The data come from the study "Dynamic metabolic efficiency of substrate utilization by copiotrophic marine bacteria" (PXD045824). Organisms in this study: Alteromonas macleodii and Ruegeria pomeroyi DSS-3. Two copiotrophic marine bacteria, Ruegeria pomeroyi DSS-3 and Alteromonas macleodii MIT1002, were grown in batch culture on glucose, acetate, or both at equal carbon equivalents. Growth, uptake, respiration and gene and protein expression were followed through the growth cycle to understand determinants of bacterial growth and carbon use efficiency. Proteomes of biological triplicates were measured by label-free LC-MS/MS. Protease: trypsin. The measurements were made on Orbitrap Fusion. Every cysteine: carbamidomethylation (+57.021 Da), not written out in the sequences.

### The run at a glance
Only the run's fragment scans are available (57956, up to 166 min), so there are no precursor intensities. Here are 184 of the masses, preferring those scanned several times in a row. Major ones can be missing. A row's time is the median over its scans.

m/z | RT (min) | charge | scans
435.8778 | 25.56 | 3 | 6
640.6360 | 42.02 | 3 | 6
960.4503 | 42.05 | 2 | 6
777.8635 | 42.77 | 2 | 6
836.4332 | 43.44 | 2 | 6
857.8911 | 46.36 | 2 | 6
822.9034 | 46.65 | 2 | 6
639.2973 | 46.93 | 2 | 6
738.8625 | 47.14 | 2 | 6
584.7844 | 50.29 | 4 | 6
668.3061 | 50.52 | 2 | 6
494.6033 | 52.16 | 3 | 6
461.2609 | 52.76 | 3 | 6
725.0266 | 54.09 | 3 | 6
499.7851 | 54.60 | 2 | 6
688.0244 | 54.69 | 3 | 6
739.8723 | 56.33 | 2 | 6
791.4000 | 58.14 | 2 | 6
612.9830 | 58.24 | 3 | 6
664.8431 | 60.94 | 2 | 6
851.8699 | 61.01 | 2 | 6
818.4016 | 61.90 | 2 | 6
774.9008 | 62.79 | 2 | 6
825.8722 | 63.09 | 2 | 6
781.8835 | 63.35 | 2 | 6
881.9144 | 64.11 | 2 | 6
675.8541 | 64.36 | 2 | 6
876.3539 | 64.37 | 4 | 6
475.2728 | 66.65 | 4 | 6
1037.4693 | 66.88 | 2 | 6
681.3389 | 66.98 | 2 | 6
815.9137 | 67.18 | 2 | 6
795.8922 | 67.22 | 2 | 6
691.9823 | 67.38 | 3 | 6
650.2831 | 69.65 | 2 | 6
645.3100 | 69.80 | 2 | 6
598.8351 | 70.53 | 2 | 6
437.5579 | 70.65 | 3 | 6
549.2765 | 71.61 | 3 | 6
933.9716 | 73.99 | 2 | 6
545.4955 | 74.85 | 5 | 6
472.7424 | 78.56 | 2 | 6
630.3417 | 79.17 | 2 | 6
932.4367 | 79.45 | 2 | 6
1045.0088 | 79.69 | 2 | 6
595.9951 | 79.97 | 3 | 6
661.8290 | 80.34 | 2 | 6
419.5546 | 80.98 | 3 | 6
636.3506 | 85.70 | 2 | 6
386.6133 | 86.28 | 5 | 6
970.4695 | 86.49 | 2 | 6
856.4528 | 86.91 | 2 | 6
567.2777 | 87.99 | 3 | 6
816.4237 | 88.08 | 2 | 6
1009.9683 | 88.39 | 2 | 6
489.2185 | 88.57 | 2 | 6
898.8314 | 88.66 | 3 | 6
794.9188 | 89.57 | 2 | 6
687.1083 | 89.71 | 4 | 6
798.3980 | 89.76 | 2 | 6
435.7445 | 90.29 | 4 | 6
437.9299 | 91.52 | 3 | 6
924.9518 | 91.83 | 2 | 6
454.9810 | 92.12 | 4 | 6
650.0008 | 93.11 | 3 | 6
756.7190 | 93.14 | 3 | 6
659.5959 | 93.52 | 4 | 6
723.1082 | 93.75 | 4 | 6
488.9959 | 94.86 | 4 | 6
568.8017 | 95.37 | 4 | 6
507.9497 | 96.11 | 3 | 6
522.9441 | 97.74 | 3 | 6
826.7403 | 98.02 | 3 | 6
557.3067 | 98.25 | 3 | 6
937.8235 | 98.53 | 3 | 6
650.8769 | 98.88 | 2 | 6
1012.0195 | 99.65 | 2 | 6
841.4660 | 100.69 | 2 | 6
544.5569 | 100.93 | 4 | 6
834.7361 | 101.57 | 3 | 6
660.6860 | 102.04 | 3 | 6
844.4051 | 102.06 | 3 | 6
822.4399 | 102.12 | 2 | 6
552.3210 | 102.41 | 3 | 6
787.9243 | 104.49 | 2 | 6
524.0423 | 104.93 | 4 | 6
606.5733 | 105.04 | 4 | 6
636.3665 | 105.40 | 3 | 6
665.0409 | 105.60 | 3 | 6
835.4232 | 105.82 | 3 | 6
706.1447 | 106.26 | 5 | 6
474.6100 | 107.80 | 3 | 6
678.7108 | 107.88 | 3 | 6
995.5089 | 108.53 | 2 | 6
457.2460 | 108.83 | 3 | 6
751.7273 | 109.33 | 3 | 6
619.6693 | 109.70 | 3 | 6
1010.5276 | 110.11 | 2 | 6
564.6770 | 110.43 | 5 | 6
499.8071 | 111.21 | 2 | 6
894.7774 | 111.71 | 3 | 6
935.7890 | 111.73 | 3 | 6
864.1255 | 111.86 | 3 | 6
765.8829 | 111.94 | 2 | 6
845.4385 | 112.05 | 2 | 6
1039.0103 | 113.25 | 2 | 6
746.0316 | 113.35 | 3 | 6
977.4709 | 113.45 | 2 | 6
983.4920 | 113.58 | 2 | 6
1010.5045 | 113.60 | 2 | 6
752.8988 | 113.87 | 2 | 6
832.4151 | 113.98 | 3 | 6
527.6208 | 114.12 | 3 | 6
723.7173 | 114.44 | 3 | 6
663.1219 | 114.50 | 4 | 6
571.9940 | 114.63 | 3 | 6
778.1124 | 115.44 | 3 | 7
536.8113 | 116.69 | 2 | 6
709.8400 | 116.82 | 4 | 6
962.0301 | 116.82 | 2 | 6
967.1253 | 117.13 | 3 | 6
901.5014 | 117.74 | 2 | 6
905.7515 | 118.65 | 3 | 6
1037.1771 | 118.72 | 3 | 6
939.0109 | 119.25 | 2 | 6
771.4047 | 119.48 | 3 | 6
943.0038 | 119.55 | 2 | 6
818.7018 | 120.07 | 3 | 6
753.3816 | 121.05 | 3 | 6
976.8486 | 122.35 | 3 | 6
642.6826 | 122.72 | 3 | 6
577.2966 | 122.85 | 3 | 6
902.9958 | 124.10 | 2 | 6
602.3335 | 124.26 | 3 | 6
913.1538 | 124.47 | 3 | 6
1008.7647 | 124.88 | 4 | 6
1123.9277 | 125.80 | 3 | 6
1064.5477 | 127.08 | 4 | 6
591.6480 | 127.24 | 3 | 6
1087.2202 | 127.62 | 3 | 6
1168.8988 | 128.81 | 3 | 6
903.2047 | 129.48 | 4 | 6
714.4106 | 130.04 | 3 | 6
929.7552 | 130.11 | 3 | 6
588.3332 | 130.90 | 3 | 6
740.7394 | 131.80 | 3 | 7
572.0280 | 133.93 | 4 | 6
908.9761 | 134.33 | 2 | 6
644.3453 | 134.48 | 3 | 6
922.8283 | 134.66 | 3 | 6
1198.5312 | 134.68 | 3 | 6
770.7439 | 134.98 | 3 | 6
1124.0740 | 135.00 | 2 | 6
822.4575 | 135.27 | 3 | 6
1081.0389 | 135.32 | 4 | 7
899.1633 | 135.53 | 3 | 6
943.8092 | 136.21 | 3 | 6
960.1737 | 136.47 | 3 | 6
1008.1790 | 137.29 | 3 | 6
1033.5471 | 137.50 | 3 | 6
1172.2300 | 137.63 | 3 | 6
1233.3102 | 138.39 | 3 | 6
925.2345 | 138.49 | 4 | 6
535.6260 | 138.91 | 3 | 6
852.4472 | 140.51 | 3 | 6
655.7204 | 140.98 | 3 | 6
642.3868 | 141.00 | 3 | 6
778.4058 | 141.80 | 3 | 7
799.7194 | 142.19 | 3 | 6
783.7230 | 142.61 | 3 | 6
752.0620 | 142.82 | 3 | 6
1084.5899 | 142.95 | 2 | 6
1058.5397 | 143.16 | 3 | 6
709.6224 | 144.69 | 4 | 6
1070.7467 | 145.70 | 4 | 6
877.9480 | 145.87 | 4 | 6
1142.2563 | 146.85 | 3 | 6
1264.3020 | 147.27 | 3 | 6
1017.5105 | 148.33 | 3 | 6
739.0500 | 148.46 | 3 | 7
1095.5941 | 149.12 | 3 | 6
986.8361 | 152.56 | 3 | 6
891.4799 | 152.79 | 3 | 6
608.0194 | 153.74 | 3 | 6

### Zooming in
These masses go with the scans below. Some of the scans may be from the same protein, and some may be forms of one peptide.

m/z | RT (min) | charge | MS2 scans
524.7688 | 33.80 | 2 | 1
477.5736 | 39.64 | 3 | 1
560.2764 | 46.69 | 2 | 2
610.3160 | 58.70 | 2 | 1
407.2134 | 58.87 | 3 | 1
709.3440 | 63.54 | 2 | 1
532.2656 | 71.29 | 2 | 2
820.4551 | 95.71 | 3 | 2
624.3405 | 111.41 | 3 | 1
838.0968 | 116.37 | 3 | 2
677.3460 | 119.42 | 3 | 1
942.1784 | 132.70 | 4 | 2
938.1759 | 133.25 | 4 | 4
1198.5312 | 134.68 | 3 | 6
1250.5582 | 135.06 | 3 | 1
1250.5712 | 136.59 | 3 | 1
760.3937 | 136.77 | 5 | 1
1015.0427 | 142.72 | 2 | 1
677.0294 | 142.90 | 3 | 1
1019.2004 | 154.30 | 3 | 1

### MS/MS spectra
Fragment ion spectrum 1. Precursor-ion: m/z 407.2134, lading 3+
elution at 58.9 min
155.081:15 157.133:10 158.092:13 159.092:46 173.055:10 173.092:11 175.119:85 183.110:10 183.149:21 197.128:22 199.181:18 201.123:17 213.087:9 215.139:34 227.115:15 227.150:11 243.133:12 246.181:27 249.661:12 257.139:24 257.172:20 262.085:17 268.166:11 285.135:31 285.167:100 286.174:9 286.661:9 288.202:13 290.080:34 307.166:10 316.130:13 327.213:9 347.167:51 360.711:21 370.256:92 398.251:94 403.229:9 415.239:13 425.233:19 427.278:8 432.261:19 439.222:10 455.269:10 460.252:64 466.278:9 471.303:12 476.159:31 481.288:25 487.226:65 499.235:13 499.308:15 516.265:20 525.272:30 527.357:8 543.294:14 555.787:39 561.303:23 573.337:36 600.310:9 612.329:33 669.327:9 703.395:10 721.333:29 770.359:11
Fragment ions:
246.18,y2
432.26,y3
561.30,y4
721.33,y5
285.17,b3
398.25,b4
543.29,y4-H2O
481.29,b5-H2O
770.36,b7-H2O
257.17,a3
370.26,a4
476.16,int. CEW
159.09,immonium W
Sequence: RAGLTCEWVK - 99%

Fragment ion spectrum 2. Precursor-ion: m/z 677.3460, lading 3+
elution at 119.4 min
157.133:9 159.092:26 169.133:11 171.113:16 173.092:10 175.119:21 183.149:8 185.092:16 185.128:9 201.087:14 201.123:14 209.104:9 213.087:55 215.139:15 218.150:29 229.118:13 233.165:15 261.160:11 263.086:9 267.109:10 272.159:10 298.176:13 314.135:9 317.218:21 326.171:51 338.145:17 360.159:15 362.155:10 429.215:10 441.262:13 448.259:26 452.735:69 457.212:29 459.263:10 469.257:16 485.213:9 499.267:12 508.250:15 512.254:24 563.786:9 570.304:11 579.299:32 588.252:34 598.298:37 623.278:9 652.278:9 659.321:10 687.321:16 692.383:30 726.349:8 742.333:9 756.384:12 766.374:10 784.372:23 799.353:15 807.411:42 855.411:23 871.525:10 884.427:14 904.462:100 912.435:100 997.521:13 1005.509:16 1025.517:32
Fragment ions:
218.15,y2
317.22,y3
448.26,y4
579.30,y5
692.38,y6
807.41,y7
904.46,y8
452.74,y8²⁺
1005.51,y9
261.16,b2
469.26,b4
598.30,b5
784.37,b6
855.41,b7
912.44,b8
1025.52,b9
563.79,b10²⁺
201.12,y2-NH3
233.17,a2
441.26,a4
570.30,a5
756.38,a6
997.52,a9
171.11,int. GI
185.09,int. PD-CO
209.10,int. AH
213.09,int. PD
215.14,int. IT
229.12,int. DI
263.09,int. MM
267.11,int. HE
272.16,int. GIT
314.14,int. TPD
326.17,int. PDI
338.15,int. AHE
360.16,int. DIM
362.16,int. MMV
457.21,int. PDIM
485.21,int. FAHE
588.25,int. PDIMM
687.32,int. PDIMMV
159.09,immonium W
Sequence: LFAHEWAGITPDIMMVAK - 99%

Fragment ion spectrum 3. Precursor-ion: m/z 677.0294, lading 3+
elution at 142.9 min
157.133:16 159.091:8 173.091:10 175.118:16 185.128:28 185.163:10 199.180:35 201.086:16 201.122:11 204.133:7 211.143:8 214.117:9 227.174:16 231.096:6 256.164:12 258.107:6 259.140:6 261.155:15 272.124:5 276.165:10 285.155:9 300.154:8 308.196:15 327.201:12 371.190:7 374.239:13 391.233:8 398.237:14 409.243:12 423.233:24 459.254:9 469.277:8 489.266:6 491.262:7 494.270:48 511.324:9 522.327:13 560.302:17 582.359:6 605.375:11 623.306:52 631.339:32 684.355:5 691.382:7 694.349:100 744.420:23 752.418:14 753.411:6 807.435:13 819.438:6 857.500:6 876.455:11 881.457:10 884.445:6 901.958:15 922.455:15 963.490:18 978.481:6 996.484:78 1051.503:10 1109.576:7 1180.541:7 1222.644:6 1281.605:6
Fragment ions:
175.12,y1
276.17,y2
423.23,y3
494.27,y4
623.31,y5
694.35,y6
807.44,y7
922.46,y8
1051.50,y9
1180.54,y10
901.96,y16²⁺
227.17,b2
1222.64,b11
259.14,y2-NH3
199.18,a2
272.12,int. AEA
300.15,int. DIA
308.20,int. LPP
409.24,int. PPLT
522.33,int. PPLTL
Sequence: LLPPLTLTEEDIAEAFTR - 90%
Probably co-isolated: IAAAALAADDVDALLAADLGGK, charge 3, m/z 675.70; its peaks: b2 185.13, y2 204.13, b3 256.16, y3 261.16, b4 327.20, y4 374.24, b5 398.24, y5 489.27, b6 511.32, y6 560.30, b7 582.36, y7 631.34, y8 744.42, y9 857.50

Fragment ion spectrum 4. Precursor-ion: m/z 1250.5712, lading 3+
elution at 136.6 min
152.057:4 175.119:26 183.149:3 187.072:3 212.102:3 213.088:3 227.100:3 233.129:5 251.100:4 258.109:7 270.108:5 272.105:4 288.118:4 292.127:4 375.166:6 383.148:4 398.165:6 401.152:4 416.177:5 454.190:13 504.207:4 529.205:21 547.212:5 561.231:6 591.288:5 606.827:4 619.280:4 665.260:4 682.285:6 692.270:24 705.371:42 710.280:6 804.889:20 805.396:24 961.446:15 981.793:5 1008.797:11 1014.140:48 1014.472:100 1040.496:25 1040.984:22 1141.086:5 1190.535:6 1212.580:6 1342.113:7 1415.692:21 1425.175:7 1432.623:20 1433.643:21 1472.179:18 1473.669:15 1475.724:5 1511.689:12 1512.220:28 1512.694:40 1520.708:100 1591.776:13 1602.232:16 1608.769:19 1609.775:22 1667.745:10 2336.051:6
Fragment ions:
175.12,y1
705.37,y5
1608.77,y13
804.89,y13²⁺
1040.50,y18²⁺
1342.11,y23²⁺
1472.18,y25²⁺
1520.71,y26²⁺
1602.23,y27²⁺
547.21,b6
710.28,b7
1591.78,y13-NH3
1511.69,y26-H2O²⁺
272.11,b3-H2O
401.15,b4-H2O
529.21,b6-H2O
692.27,b7-H2O
682.29,a7
187.07,int. EG
258.11,int. EGA
270.11,int. GTE-H2O
288.12,int. GTE
292.13,int. GAY
375.17,int. PYN
805.40,y13²⁺ M+1
1609.78,y13 M+1
Sequence: MGTEGAYPPYNFINDAGEVDGFERELGDELCKR - 90%

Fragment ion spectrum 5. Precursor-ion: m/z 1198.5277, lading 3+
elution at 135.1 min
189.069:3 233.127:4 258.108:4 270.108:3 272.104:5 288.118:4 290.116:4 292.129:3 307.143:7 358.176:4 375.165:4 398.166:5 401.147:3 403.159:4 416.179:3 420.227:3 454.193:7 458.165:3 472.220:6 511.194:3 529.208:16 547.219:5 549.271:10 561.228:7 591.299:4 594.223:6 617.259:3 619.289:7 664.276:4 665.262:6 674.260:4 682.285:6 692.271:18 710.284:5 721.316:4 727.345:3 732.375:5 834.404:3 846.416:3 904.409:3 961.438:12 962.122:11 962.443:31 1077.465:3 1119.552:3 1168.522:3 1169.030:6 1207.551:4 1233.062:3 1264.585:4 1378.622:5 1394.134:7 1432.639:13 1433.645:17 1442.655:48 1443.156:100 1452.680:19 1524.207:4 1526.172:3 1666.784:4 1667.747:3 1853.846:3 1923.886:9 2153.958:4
Compared with scan 4, this peptide measures about 156.13 Da lighter. The peaks in common include that scan's b6 and b7. Moved by the same mass, divided by the ion's charge: scan 4's y18²⁺ to 962.44 (y17²⁺ here), y25²⁺ to 1394.13 (y24²⁺ here), y26²⁺ to 1442.66 (y25²⁺ here).
Fragment ions:
307.14,y2
420.23,y3
549.27,y4
721.32,y6
834.40,y7
1119.55,y9
1452.68,y12
1666.78,y14
1923.89,y17
962.44,y17²⁺
1394.13,y24²⁺
1442.66,y25²⁺
1524.21,y26²⁺
189.07,b2
290.12,b3
547.22,b6
710.28,b7
1378.62,y11-NH3
1433.65,y25-H2O²⁺
272.10,b3-H2O
401.15,b4-H2O
458.17,b5-H2O
529.21,b6-H2O
692.27,b7-H2O
682.29,a7
258.11,int. EGA
270.11,int. GTE-H2O
288.12,int. GTE
292.13,int. GAY
358.18,int. YPP
375.17,int. PYN
472.22,int. PPYN
619.29,int. PPYNF
732.38,int. PPYNFI
1443.16,y25²⁺ M+1
Sequence: MGTEGAYPPYNFINDAGEVDGFERELGDELCK - 90%

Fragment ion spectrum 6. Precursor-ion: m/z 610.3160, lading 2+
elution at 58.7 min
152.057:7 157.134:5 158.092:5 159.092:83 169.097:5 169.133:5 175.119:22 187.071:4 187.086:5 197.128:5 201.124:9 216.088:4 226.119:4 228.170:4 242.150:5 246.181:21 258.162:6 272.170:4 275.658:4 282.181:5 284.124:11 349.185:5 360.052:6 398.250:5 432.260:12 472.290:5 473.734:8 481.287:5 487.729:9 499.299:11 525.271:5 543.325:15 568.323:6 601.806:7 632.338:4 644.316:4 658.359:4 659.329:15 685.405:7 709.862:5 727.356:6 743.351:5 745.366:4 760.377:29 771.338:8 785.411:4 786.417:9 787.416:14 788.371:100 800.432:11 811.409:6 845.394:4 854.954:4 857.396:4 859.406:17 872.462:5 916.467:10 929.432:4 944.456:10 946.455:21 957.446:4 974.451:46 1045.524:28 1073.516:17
The same neutral mass as scan 1, at another charge and at about the same time. Recurring here: that scan's b4, y2 and y3.
Fragment ions:
246.18,y2
432.26,y3
398.25,b4
499.30,b5
659.33,b6
788.37,b7
974.45,b8
487.73,b8²⁺
1073.52,b9
228.17,y2-H2O
481.29,b5-H2O
771.34,b7-NH3
760.38,a7
946.46,a8
1045.52,a9
601.81,prec-NH3²⁺
242.15,int. AGL
159.09,immonium W
Sequence: RAGLTCEWVK - 99%

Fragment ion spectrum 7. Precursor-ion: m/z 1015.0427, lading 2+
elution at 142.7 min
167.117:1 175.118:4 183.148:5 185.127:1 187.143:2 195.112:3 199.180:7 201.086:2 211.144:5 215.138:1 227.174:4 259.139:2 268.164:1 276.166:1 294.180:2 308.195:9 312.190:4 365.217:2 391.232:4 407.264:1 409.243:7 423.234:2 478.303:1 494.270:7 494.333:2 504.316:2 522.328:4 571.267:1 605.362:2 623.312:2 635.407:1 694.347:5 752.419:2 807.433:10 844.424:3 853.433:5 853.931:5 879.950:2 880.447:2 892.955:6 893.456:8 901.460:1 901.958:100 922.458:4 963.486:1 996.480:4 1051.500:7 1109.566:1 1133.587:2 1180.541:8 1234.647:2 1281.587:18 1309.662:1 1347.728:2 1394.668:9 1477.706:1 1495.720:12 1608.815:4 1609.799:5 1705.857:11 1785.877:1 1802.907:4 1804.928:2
The same neutral mass as scan 3, in a different charge state and at about the same time. Recurring here: that scan's y4, y5, y6, y7, y8, y9, y10 and y16²⁺.
Fragment ions:
175.12,y1
276.17,y2
423.23,y3
494.27,y4
623.31,y5
694.35,y6
807.43,y7
922.46,y8
1051.50,y9
1180.54,y10
1281.59,y11
1394.67,y12
1495.72,y13
1608.82,y14
1705.86,y15
853.43,y15²⁺
1802.91,y16
901.96,y16²⁺
227.17,b2
635.41,b6
259.14,y2-NH3
1477.71,y13-H2O
844.42,y15-H2O²⁺
1785.88,y16-NH3
892.96,y16-H2O²⁺
199.18,a2
167.12,int. PP-CO
183.15,int. LP-CO
185.13,int. IA
187.14,int. LT-CO
195.11,int. PP
201.09,int. AE
211.14,int. LP
215.14,int. LT
294.18,int. PLT-H2O
308.20,int. LPP
312.19,int. PLT
409.24,int. PPLT
522.33,int. PPLTL
853.93,y15²⁺ M+1
893.46,y16-H2O²⁺ M+1
Sequence: LLPPLTLTEEDIAEAFTR - 99%

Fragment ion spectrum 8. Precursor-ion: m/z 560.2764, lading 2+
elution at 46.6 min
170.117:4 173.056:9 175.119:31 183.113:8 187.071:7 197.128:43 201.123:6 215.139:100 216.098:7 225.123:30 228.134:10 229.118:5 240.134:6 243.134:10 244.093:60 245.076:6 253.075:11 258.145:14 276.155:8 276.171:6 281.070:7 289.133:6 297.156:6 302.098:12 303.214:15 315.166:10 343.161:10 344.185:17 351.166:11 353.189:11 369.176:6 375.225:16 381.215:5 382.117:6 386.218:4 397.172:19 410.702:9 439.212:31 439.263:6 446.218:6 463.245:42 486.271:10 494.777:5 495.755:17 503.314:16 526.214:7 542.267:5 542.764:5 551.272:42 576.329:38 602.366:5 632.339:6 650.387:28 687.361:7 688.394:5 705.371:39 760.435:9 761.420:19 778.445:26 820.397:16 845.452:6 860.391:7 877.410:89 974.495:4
Fragment ions:
175.12,y1
303.21,y2
463.25,y3
576.33,y4
705.37,y5
353.19,y5²⁺
820.40,y6
410.70,y6²⁺
877.41,y7
439.21,y7²⁺
495.76,y8²⁺
243.13,b2
446.22,y3-NH3
687.36,y5-H2O
344.19,y5-H2O²⁺
860.39,y7-NH3
225.12,b2-H2O
397.17,b4-H2O
526.21,b5-H2O
215.14,a2
551.27,prec-H2O²⁺
173.06,int. GD
245.08,int. DE
289.13,int. CK
302.10,int. GDE
Sequence: ELGDELCKR - 99%
Probably co-isolated: GGEVQFKVEK, charge 2, m/z 560.80; its peaks: b3 244.09, y2 276.16, b4 343.16, y3 375.23, y5 650.39, y6 778.45, b8 845.45, b9 974.50

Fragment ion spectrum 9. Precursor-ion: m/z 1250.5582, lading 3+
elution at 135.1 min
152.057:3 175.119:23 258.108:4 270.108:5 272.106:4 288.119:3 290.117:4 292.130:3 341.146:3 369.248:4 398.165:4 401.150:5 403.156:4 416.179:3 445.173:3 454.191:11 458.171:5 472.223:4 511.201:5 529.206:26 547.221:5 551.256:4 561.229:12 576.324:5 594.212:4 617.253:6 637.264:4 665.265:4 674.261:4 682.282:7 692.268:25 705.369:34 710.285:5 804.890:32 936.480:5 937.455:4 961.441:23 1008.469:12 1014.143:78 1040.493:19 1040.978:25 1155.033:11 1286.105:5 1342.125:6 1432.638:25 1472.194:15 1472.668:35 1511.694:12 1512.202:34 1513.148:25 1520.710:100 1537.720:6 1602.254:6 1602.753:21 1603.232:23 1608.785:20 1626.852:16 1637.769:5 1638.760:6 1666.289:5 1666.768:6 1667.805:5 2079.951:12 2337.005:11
The same precursor as scan 4, but 2 min earlier. The peaks in common include scan 4's y5, y13, y13²⁺, y18²⁺, y23²⁺, y25²⁺, y26²⁺ and y27²⁺.
Fragment ions:
175.12,y1
576.32,y4
705.37,y5
1608.79,y13
804.89,y13²⁺
2079.95,y18
1040.49,y18²⁺
1155.03,y20²⁺
1342.13,y23²⁺
1472.19,y25²⁺
1520.71,y26²⁺
1602.25,y27²⁺
1637.77,y28²⁺
1666.29,y29²⁺
290.12,b3
547.22,b6
710.29,b7
1511.69,y26-H2O²⁺
1512.20,y26-NH3²⁺
272.11,b3-H2O
401.15,b4-H2O
458.17,b5-H2O
529.21,b6-H2O
692.27,b7-H2O
258.11,int. EGA
270.11,int. GTE-H2O
288.12,int. GTE
292.13,int. GAY
472.22,int. PPYN
1602.75,y27²⁺ M+1
Sequence: MGTEGAYPPYNFINDAGEVDGFERELGDELCKR - 90%

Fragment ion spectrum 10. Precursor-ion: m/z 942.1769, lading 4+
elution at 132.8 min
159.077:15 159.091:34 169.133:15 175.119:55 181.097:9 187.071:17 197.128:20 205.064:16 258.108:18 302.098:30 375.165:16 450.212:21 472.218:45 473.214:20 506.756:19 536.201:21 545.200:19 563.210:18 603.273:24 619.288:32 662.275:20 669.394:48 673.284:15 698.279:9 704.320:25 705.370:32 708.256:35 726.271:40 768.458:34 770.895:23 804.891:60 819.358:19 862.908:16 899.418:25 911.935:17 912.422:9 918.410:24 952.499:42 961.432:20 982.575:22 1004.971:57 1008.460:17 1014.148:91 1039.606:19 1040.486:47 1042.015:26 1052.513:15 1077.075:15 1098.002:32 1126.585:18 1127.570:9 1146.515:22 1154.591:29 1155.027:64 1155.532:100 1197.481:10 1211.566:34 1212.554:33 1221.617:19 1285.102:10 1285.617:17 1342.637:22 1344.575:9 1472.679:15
Against scan 4, the neutral mass is about 15.99 Da heavier. Shared peaks include that scan's y1, y5, y13²⁺ and y18²⁺. Shifted by that mass: scan 4's b6 to 563.21, b7 to 726.27.
Fragment ions:
175.12,y1
705.37,y5
804.89,y13²⁺
911.94,y15²⁺
1004.97,y17²⁺
1040.49,y18²⁺
1098.00,y19²⁺
1155.03,y20²⁺
1211.57,y21²⁺
1285.10,y22²⁺
1014.15,y26³⁺
205.06,b2
563.21,b6
726.27,b7
1197.48,b11
1146.52,y20-NH3²⁺
545.20,b6-H2O
662.28,b7-CH4SO
708.26,b7-H2O
698.28,a7
258.11,int. EGA
302.10,int. GDE
375.17,int. PYN
472.22,int. PPYN
619.29,int. PPYNF
1155.53,y20²⁺ M+1
Sequence: M(+15.99)GTEGAYPPYNFINDAGEVDGFERELGDELCKR - 90%

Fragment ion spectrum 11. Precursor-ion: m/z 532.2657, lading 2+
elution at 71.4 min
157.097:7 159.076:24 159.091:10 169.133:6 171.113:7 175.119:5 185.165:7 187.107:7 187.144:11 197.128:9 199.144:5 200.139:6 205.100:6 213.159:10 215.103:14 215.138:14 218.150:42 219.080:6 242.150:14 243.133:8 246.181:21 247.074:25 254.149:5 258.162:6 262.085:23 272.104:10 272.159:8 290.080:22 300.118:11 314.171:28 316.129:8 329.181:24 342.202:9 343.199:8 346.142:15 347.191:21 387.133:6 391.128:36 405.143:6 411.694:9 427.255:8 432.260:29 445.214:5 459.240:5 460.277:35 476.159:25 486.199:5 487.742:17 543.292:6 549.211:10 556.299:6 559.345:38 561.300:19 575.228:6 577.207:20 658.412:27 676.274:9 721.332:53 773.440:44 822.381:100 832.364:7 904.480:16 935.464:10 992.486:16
Against scan 6, this peptide measures about 156.10 Da lighter. The peaks in common include that scan's y2 and y3. Moved by the same mass: scan 6's b4 to 242.15 (b3 here), b5 to 343.20 (b4 here).
Fragment ions:
246.18,y2
432.26,y3
561.30,y4
721.33,y5
822.38,y6
411.69,y6²⁺
935.46,y7
992.49,y8
242.15,b3
343.20,b4
543.29,y4-H2O
487.74,y8-H2O²⁺
254.15,int. GLT-H2O
272.16,int. GLT
391.13,int. TCE
476.16,int. CEW
575.23,int. CEWV
577.21,int. TCEW
159.09,immonium W
Sequence: AGLTCEWVK - 99%
Probably co-isolated: GTMDVVLEAK, charge 2, m/z 531.78; its peaks: b2 159.08, y2 218.15, y3 347.19, b4 405.14, y4 460.28, y5 559.35, y6 658.41, y7 773.44, y8 904.48

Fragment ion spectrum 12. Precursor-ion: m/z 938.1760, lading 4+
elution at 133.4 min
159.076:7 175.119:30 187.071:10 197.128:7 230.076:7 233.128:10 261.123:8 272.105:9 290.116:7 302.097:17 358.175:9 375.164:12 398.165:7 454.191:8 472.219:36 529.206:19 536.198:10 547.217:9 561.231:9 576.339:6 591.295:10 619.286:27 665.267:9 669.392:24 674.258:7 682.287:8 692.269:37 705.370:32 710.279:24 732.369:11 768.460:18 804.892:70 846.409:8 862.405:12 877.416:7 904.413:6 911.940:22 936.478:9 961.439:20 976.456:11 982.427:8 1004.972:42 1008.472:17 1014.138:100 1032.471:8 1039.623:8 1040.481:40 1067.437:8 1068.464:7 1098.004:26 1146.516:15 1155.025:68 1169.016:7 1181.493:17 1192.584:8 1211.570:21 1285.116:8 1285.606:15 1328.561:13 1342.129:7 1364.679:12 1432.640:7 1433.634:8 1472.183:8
Same neutral mass as scan 4, in a different charge state, but 3 min earlier. The peaks in common include that scan's b6, b7, y1, y5, y13²⁺, y18²⁺, y23²⁺ and y25²⁺.
Fragment ions:
175.12,y1
705.37,y5
877.42,y7
804.89,y13²⁺
862.41,y14²⁺
911.94,y15²⁺
976.46,y16²⁺
1004.97,y17²⁺
1040.48,y18²⁺
1098.00,y19²⁺
1155.03,y20²⁺
1211.57,y21²⁺
1342.13,y23²⁺
1472.18,y25²⁺
1014.14,y26³⁺
290.12,b3
547.22,b6
710.28,b7
1181.49,b11
1328.56,b12
1146.52,y20-NH3²⁺
272.11,b3-H2O
529.21,b6-H2O
692.27,b7-H2O
682.29,a7
159.08,int. GT
187.07,int. EG
230.08,int. ND
233.13,int. YP-CO
261.12,int. YP
302.10,int. GDE
358.18,int. YPP
375.16,int. PYN
472.22,int. PPYN
619.29,int. PPYNF
732.37,int. PPYNFI
Sequence: MGTEGAYPPYNFINDAGEVDGFERELGDELCKR - 99%

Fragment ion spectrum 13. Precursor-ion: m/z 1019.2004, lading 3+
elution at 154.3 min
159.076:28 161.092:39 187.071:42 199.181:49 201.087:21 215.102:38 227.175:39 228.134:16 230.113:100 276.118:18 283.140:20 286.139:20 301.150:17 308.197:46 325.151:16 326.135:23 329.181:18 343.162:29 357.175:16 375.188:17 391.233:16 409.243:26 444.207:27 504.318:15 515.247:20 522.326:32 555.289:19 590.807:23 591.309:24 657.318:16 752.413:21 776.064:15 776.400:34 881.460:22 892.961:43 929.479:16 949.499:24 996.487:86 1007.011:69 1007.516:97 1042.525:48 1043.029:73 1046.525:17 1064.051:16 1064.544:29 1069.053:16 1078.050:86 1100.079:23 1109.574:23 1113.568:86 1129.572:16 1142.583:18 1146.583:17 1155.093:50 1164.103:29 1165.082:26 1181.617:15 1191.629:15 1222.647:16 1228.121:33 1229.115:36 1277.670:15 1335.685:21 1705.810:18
Fragment ions:
161.09,y2
276.12,y3
375.19,y4
227.18,b2
1222.65,b11
357.18,y4-H2O
657.32,y7-H2O
199.18,a2
Sequence: LLPPLTLTEEDIAEAFTRLDAAATQVDAA - 60%; none of these - 40%

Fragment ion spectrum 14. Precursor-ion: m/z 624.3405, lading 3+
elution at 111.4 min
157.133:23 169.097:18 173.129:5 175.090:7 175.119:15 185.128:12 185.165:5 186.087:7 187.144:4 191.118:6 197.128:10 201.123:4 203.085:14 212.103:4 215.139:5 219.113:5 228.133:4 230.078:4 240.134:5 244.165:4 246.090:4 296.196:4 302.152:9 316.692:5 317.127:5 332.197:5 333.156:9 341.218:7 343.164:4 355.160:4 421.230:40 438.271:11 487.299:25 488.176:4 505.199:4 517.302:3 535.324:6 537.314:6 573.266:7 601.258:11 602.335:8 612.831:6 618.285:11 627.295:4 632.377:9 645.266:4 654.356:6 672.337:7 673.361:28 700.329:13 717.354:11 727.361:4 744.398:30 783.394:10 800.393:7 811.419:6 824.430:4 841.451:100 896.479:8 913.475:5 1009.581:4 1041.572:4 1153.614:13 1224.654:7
Fragment ions:
175.12,y1
487.30,y4
673.36,y6
744.40,y7
841.45,y8
421.23,y8²⁺
1041.57,y10
505.20,b5
618.29,b6
717.35,b7
824.43,y8-NH3
488.18,b5-NH3
601.26,b6-NH3
700.33,b7-NH3
913.48,b9-H2O
169.10,int. PA
173.13,int. TV-CO
187.14,int. IT-CO
197.13,int. VP
201.12,int. TV
215.14,int. IT
228.13,int. NL
230.08,int. DN
240.13,int. PAA
355.16,int. PAAD
Sequence: AGFDNLVITVPAADNVVR - 99%
Probably co-isolated: ALFANMAGSLIEHEQIK, charge 3, m/z 624.66; its peaks: b2 185.13, b3 332.20, y5 654.36, y6 783.39, y7 896.48, y10 1153.61, y11 1224.65

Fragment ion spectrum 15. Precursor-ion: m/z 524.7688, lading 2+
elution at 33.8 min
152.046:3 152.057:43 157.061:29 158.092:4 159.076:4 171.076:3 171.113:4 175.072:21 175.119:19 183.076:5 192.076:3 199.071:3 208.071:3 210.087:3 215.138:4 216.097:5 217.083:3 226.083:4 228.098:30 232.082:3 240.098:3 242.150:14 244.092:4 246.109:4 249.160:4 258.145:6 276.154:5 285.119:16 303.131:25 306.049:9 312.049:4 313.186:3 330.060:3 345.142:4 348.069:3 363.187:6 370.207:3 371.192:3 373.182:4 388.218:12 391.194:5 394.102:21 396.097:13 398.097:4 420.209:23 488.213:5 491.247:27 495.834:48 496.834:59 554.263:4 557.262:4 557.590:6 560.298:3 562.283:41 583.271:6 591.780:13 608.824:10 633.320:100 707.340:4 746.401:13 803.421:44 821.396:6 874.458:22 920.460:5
Fragment ions:
276.15,y2
363.19,y3
420.21,y4
491.25,y5
562.28,y6
633.32,y7
746.40,y8
803.42,y9
874.46,y10
175.07,b2
246.11,b3
303.13,b4
258.15,y2-H2O
157.06,b2-H2O
228.10,b3-H2O
285.12,b4-H2O
159.08,int. SA
171.11,int. GI
199.07,int. SE-H2O
216.10,int. SAG
217.08,int. SE
242.15,int. AGI
313.19,int. AGIA
345.14,int. AGSE
Sequence: SSAGIAAAGSEK - 99%

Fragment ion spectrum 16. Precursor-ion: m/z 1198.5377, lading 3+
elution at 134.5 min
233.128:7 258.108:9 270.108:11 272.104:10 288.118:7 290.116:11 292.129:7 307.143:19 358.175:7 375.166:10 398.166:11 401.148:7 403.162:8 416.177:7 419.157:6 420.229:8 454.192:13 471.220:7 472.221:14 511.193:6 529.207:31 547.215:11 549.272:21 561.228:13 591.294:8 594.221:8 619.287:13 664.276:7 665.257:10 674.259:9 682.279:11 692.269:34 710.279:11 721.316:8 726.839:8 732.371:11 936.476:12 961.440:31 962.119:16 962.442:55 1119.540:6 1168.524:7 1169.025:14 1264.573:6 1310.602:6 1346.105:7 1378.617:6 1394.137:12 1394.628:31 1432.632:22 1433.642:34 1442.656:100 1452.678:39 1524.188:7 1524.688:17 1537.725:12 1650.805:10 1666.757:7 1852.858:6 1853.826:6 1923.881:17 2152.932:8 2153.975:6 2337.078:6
The same precursor as scan 5. The peaks in common include that scan's y9, y12, y14, y17, y17²⁺, y24²⁺, y25²⁺ and y26²⁺.
Fragment ions:
307.14,y2
420.23,y3
549.27,y4
721.32,y6
1119.54,y9
1452.68,y12
726.84,y12²⁺
1666.76,y14
1852.86,y16
1923.88,y17
962.44,y17²⁺
2152.93,y19
1394.14,y24²⁺
1442.66,y25²⁺
1524.19,y26²⁺
290.12,b3
419.16,b4
547.22,b6
710.28,b7
1378.62,y11-NH3
1433.64,y25-H2O²⁺
272.10,b3-H2O
401.15,b4-H2O
529.21,b6-H2O
692.27,b7-H2O
258.11,int. EGA
270.11,int. GTE-H2O
288.12,int. GTE
292.13,int. GAY
358.18,int. YPP
375.17,int. PYN
403.16,int. ELC
472.22,int. PPYN
619.29,int. PPYNF
732.37,int. PPYNFI
1394.63,y24²⁺ M+1
1524.69,y26²⁺ M+1
Sequence: MGTEGAYPPYNFINDAGEVDGFERELGDELCK - 90%

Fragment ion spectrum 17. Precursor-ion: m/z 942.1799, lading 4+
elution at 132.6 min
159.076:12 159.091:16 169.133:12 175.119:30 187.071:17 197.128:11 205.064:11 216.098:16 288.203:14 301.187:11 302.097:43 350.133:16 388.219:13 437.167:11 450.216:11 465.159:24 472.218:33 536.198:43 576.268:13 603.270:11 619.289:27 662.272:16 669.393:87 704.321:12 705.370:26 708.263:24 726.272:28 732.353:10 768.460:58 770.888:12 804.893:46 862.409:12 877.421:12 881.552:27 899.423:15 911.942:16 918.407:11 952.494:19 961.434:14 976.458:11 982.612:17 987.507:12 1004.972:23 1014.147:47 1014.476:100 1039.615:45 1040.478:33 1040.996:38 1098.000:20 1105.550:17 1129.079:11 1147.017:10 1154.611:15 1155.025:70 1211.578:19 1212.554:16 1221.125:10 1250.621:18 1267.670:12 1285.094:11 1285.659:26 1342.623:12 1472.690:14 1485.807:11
Same precursor as scan 10 and at about the same time. Recurring here: scan 10's y15²⁺, y17²⁺, y18²⁺, y19²⁺, y20²⁺, y21²⁺, y22²⁺ and y26³⁺.
Fragment ions:
175.12,y1
705.37,y5
877.42,y7
804.89,y13²⁺
862.41,y14²⁺
911.94,y15²⁺
976.46,y16²⁺
1004.97,y17²⁺
1040.48,y18²⁺
1098.00,y19²⁺
732.35,y19³⁺
1155.03,y20²⁺
1211.58,y21²⁺
1285.09,y22²⁺
1014.15,y26³⁺
205.06,b2
726.27,b7
662.27,b7-CH4SO
708.26,b7-H2O
302.10,int. GDE
472.22,int. PPYN
619.29,int. PPYNF
1014.48,y26³⁺ M+1
Sequence: M(+15.99)GTEGAYPPYNFINDAGEVDGFERELGDELCKR - 90%

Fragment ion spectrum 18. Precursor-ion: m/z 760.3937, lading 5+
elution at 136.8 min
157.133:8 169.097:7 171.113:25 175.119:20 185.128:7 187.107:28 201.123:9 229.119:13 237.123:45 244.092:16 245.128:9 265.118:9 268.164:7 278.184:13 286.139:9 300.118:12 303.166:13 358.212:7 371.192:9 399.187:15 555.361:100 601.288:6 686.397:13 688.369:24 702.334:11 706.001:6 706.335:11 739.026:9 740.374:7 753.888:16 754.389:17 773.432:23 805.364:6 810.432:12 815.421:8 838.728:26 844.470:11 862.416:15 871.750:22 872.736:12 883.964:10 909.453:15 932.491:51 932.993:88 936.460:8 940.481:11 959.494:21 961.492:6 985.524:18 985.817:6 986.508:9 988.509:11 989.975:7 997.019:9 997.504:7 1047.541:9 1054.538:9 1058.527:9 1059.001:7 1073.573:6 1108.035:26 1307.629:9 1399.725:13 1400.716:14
Fragment ions: -
Sequence: no peptide assigned
Part of the spectrum fits: ADRPAMYMVDSDKGITNLHVPSDVIIDASMPAVIR, charge 5, m/z 760.39; its peaks: y1 175.12, y5 555.36, y6 686.40, y7 773.43, b7 805.36, y8 844.47, y9 959.49

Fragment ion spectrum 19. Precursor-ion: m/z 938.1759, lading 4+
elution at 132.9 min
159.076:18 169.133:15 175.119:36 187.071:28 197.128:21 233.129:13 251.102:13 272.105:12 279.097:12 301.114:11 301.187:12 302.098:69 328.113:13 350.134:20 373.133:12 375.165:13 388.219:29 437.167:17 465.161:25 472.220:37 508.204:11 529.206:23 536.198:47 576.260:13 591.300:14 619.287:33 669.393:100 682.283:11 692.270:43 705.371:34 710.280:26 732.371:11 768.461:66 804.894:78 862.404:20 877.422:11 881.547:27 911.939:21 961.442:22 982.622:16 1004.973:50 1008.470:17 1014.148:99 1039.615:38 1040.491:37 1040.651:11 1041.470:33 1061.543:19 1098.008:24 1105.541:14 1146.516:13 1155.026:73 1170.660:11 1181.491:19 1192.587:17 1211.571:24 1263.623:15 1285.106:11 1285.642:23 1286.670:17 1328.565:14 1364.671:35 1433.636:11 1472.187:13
The same precursor as scan 12. Recurring here: that scan's y15²⁺, y17²⁺, y18²⁺, y19²⁺, y20²⁺, y21²⁺, y25²⁺ and y26³⁺.
Fragment ions:
175.12,y1
705.37,y5
877.42,y7
804.89,y13²⁺
862.40,y14²⁺
911.94,y15²⁺
1004.97,y17²⁺
1040.49,y18²⁺
1098.01,y19²⁺
1155.03,y20²⁺
1211.57,y21²⁺
1285.11,y22²⁺
1472.19,y25²⁺
1014.15,y26³⁺
710.28,b7
1181.49,b11
1328.57,b12
1146.52,y20-NH3²⁺
272.11,b3-H2O
529.21,b6-H2O
692.27,b7-H2O
682.28,a7
159.08,int. GT
301.11,int. NDA
373.13,int. DAGE
375.17,int. PYN
472.22,int. PPYN
619.29,int. PPYNF
732.37,int. PPYNFI
Sequence: MGTEGAYPPYNFINDAGEVDGFERELGDELCKR - 90%
Probably co-isolated: DADYAPVYTDTLSLDMGTIVPAISGPK, charge 3, m/z 937.46; its peaks: b2 187.07, y3 301.19, b3 302.10, y4 388.22, b4 465.16, b5 536.20, y7 669.39, y8 768.46, y9 881.55, y11 1039.62, y12 1170.66

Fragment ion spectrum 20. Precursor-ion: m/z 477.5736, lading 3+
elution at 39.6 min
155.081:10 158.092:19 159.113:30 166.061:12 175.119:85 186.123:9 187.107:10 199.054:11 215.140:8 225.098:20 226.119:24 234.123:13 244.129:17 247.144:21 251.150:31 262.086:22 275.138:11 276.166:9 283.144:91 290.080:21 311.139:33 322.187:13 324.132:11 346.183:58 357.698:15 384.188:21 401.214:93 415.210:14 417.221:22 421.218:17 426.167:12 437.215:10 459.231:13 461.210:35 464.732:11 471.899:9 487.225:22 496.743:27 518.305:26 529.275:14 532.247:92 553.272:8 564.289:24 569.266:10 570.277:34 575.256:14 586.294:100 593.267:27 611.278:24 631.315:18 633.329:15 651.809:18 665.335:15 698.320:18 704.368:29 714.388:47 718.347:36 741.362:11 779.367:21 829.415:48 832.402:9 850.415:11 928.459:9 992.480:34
Fragment ions:
175.12,y1
401.21,y3
529.28,y4
586.29,y5
714.39,y6
357.70,y6²⁺
829.42,y7
415.21,y7²⁺
992.48,y8
496.74,y8²⁺
570.28,y9²⁺
651.81,y10²⁺
158.09,y1-NH3
384.19,y3-NH3
569.27,y5-NH3
275.14,b2-NH3
421.22,b3-H2O
471.90,prec-NH3³⁺
426.17,int. FYD
Sequence: KYFYDKGQPER - 99%
Probably co-isolated: IHADSSVSVADNGR, charge 3, m/z 476.57; its peaks: b2 251.15, b3 322.19, y3 346.18, b4 437.22, y4 461.21, y5 532.25, b6 611.28, y6 631.32, y7 718.35

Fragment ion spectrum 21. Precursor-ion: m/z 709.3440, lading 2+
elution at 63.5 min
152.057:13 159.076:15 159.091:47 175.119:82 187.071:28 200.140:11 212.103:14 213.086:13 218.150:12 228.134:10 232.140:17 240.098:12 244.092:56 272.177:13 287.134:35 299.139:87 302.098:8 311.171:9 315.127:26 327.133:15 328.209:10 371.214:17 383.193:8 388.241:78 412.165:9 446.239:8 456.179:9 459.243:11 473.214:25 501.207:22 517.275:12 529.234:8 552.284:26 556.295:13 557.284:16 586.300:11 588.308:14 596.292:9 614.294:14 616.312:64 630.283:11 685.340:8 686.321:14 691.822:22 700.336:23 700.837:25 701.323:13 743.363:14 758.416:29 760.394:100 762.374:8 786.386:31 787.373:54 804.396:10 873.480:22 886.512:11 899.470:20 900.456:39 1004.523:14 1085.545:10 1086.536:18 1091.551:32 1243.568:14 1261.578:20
Fragment ions:
175.12,y1
388.24,y3
804.40,y7
459.24,y8²⁺
552.28,y9²⁺
616.31,y11²⁺
187.07,b2
244.09,b3
315.13,b4
501.21,b5
614.29,b6
1243.57,b12
371.21,y3-NH3
556.30,y5-H2O
557.28,y5-NH3
685.34,y6-H2O
686.32,y6-NH3
786.39,y7-H2O
787.37,y7-NH3
899.47,y8-H2O
900.46,y8-NH3
1085.55,y9-H2O
1086.54,y9-NH3
159.08,a2
287.13,a4
473.21,a5
586.30,a6
700.34,prec-H2O²⁺
700.84,prec-NH3²⁺
159.09,immonium W
Sequence: GEGAWLTEADGRR - 99%
Probably co-isolated: YYEQDDADLQKGLAANNAK, charge 3, m/z 709.67; its peaks: y2 218.15, b2 327.13, y4 446.24, b3 456.18, y5 517.28, y6 588.31, y8 758.42, y9 886.51

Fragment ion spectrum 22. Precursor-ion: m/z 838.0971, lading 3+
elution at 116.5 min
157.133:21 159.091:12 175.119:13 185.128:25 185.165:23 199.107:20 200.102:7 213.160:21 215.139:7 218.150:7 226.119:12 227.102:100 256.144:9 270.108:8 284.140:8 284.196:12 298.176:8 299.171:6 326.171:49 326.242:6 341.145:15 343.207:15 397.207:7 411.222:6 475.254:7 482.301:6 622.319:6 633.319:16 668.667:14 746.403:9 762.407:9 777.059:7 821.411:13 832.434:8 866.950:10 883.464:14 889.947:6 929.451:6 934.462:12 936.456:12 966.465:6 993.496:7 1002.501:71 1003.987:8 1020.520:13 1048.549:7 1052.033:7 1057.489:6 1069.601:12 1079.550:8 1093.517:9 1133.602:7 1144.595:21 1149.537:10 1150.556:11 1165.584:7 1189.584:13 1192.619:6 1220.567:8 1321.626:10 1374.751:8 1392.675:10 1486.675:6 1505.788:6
Fragment ions: -
Sequence: unidentified

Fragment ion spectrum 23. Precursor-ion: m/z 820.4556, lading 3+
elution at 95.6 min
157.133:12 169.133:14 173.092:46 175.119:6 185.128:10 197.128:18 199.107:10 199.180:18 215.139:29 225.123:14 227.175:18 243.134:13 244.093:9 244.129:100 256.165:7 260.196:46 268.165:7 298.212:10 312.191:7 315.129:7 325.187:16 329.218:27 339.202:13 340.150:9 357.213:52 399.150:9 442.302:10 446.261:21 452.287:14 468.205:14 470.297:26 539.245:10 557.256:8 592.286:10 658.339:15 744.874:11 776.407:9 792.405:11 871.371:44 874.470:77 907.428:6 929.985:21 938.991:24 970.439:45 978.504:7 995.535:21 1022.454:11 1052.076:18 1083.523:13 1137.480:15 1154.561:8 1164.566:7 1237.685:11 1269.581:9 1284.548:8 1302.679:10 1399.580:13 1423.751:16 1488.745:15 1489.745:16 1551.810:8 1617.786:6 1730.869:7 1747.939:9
Fragment ions:
260.20,y2
446.26,y4
658.34,y6
1237.69,y12
1423.75,y14
1551.81,y15
776.41,y15²⁺
1747.94,y17
874.47,y17²⁺
938.99,y18²⁺
995.54,y19²⁺
1052.08,y20²⁺
173.09,b2
244.13,b3
357.21,b4
470.30,b5
929.99,y18-H2O²⁺
339.20,b4-H2O
452.29,b5-H2O
329.22,a4
442.30,a5
157.13,int. AI-CO
169.13,int. PV-CO
185.13,int. AI
197.13,int. PV
199.18,int. IL-CO
227.18,int. IL
244.09,int. GEG
256.17,int. AAI
298.21,int. AIL
315.13,int. QGE
325.19,int. PVQ
399.15,int. PDAD
Sequence: TAAILIEPVQGEGGIRPVPDADLK - 99%
Probably co-isolated: ELGADAIVGSFCGTSR, charge 2, m/z 820.39; its peaks: y1 175.12, b2 243.13, b6 557.26, y8 871.37, y9 970.44, y10 1083.52, y11 1154.56, y12 1269.58

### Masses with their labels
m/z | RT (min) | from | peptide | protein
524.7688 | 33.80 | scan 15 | SSAGIAAAGSEK | argD
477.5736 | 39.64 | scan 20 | KYFYDKGQPER | argD
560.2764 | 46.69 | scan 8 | ELGDELCKR | His/Glu/Gln/Arg/opine family ABC transporter, periplasmic His/Glu/Gln/Arg/opine family-binding protein (Q5LTV6)
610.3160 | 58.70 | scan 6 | RAGLTCEWVK | His/Glu/Gln/Arg/opine family ABC transporter, periplasmic His/Glu/Gln/Arg/opine family-binding protein (Q5LTV6)
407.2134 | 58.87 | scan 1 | RAGLTCEWVK | His/Glu/Gln/Arg/opine family ABC transporter, periplasmic His/Glu/Gln/Arg/opine family-binding protein (Q5LTV6)
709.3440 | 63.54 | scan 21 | GEGAWLTEADGRR | argD
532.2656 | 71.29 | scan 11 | AGLTCEWVK | His/Glu/Gln/Arg/opine family ABC transporter, periplasmic His/Glu/Gln/Arg/opine family-binding protein (Q5LTV6)
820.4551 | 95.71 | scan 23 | TAAILIEPVQGEGGIRPVPDADLK | argD
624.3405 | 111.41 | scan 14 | AGFDNLVITVPAADNVVR | argD
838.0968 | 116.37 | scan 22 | not assigned | -
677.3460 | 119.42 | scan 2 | LFAHEWAGITPDIMMVAK | argD
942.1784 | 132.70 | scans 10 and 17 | M(+15.99)GTEGAYPPYNFINDAGEVDGFERELGDELCKR | His/Glu/Gln/Arg/opine family ABC transporter, periplasmic His/Glu/Gln/Arg/opine family-binding protein (Q5LTV6)
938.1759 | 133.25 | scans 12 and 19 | MGTEGAYPPYNFINDAGEVDGFERELGDELCKR | His/Glu/Gln/Arg/opine family ABC transporter, periplasmic His/Glu/Gln/Arg/opine family-binding protein (Q5LTV6)
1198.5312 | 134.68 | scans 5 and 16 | MGTEGAYPPYNFINDAGEVDGFERELGDELCK | His/Glu/Gln/Arg/opine family ABC transporter, periplasmic His/Glu/Gln/Arg/opine family-binding protein (Q5LTV6)
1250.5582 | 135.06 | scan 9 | MGTEGAYPPYNFINDAGEVDGFERELGDELCKR | His/Glu/Gln/Arg/opine family ABC transporter, periplasmic His/Glu/Gln/Arg/opine family-binding protein (Q5LTV6)
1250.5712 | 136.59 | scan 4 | MGTEGAYPPYNFINDAGEVDGFERELGDELCKR | His/Glu/Gln/Arg/opine family ABC transporter, periplasmic His/Glu/Gln/Arg/opine family-binding protein (Q5LTV6)
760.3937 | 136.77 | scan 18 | not assigned | -
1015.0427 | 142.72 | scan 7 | LLPPLTLTEEDIAEAFTR | argD
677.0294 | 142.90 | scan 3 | LLPPLTLTEEDIAEAFTR | argD
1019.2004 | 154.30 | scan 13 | LLPPLTLTEEDIAEAFTRLDAAATQVDAA (uncertain) | argD, if the peptide is right

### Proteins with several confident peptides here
- Scans 1, 4, 5, 6, 8, 9, 10, 11, 12, 16, 17 and 19: 5 peptides of His/Glu/Gln/Arg/opine family ABC transporter, periplasmic His/Glu/Gln/Arg/opine family-binding protein (SPO1306, Q5LTV6). These scans cover residues 55-96 of its 270 residues.
- Scans 2, 3, 7, 14, 15, 20, 21 and 23: 7 peptides of Acetylornithine aminotransferase (argD, Q5LUU0). These scans cover residues 19-31, 109-119, 133-144, 175-198, 226-243 and 345-380 of its 391 residues. Scan 13 may belong here too.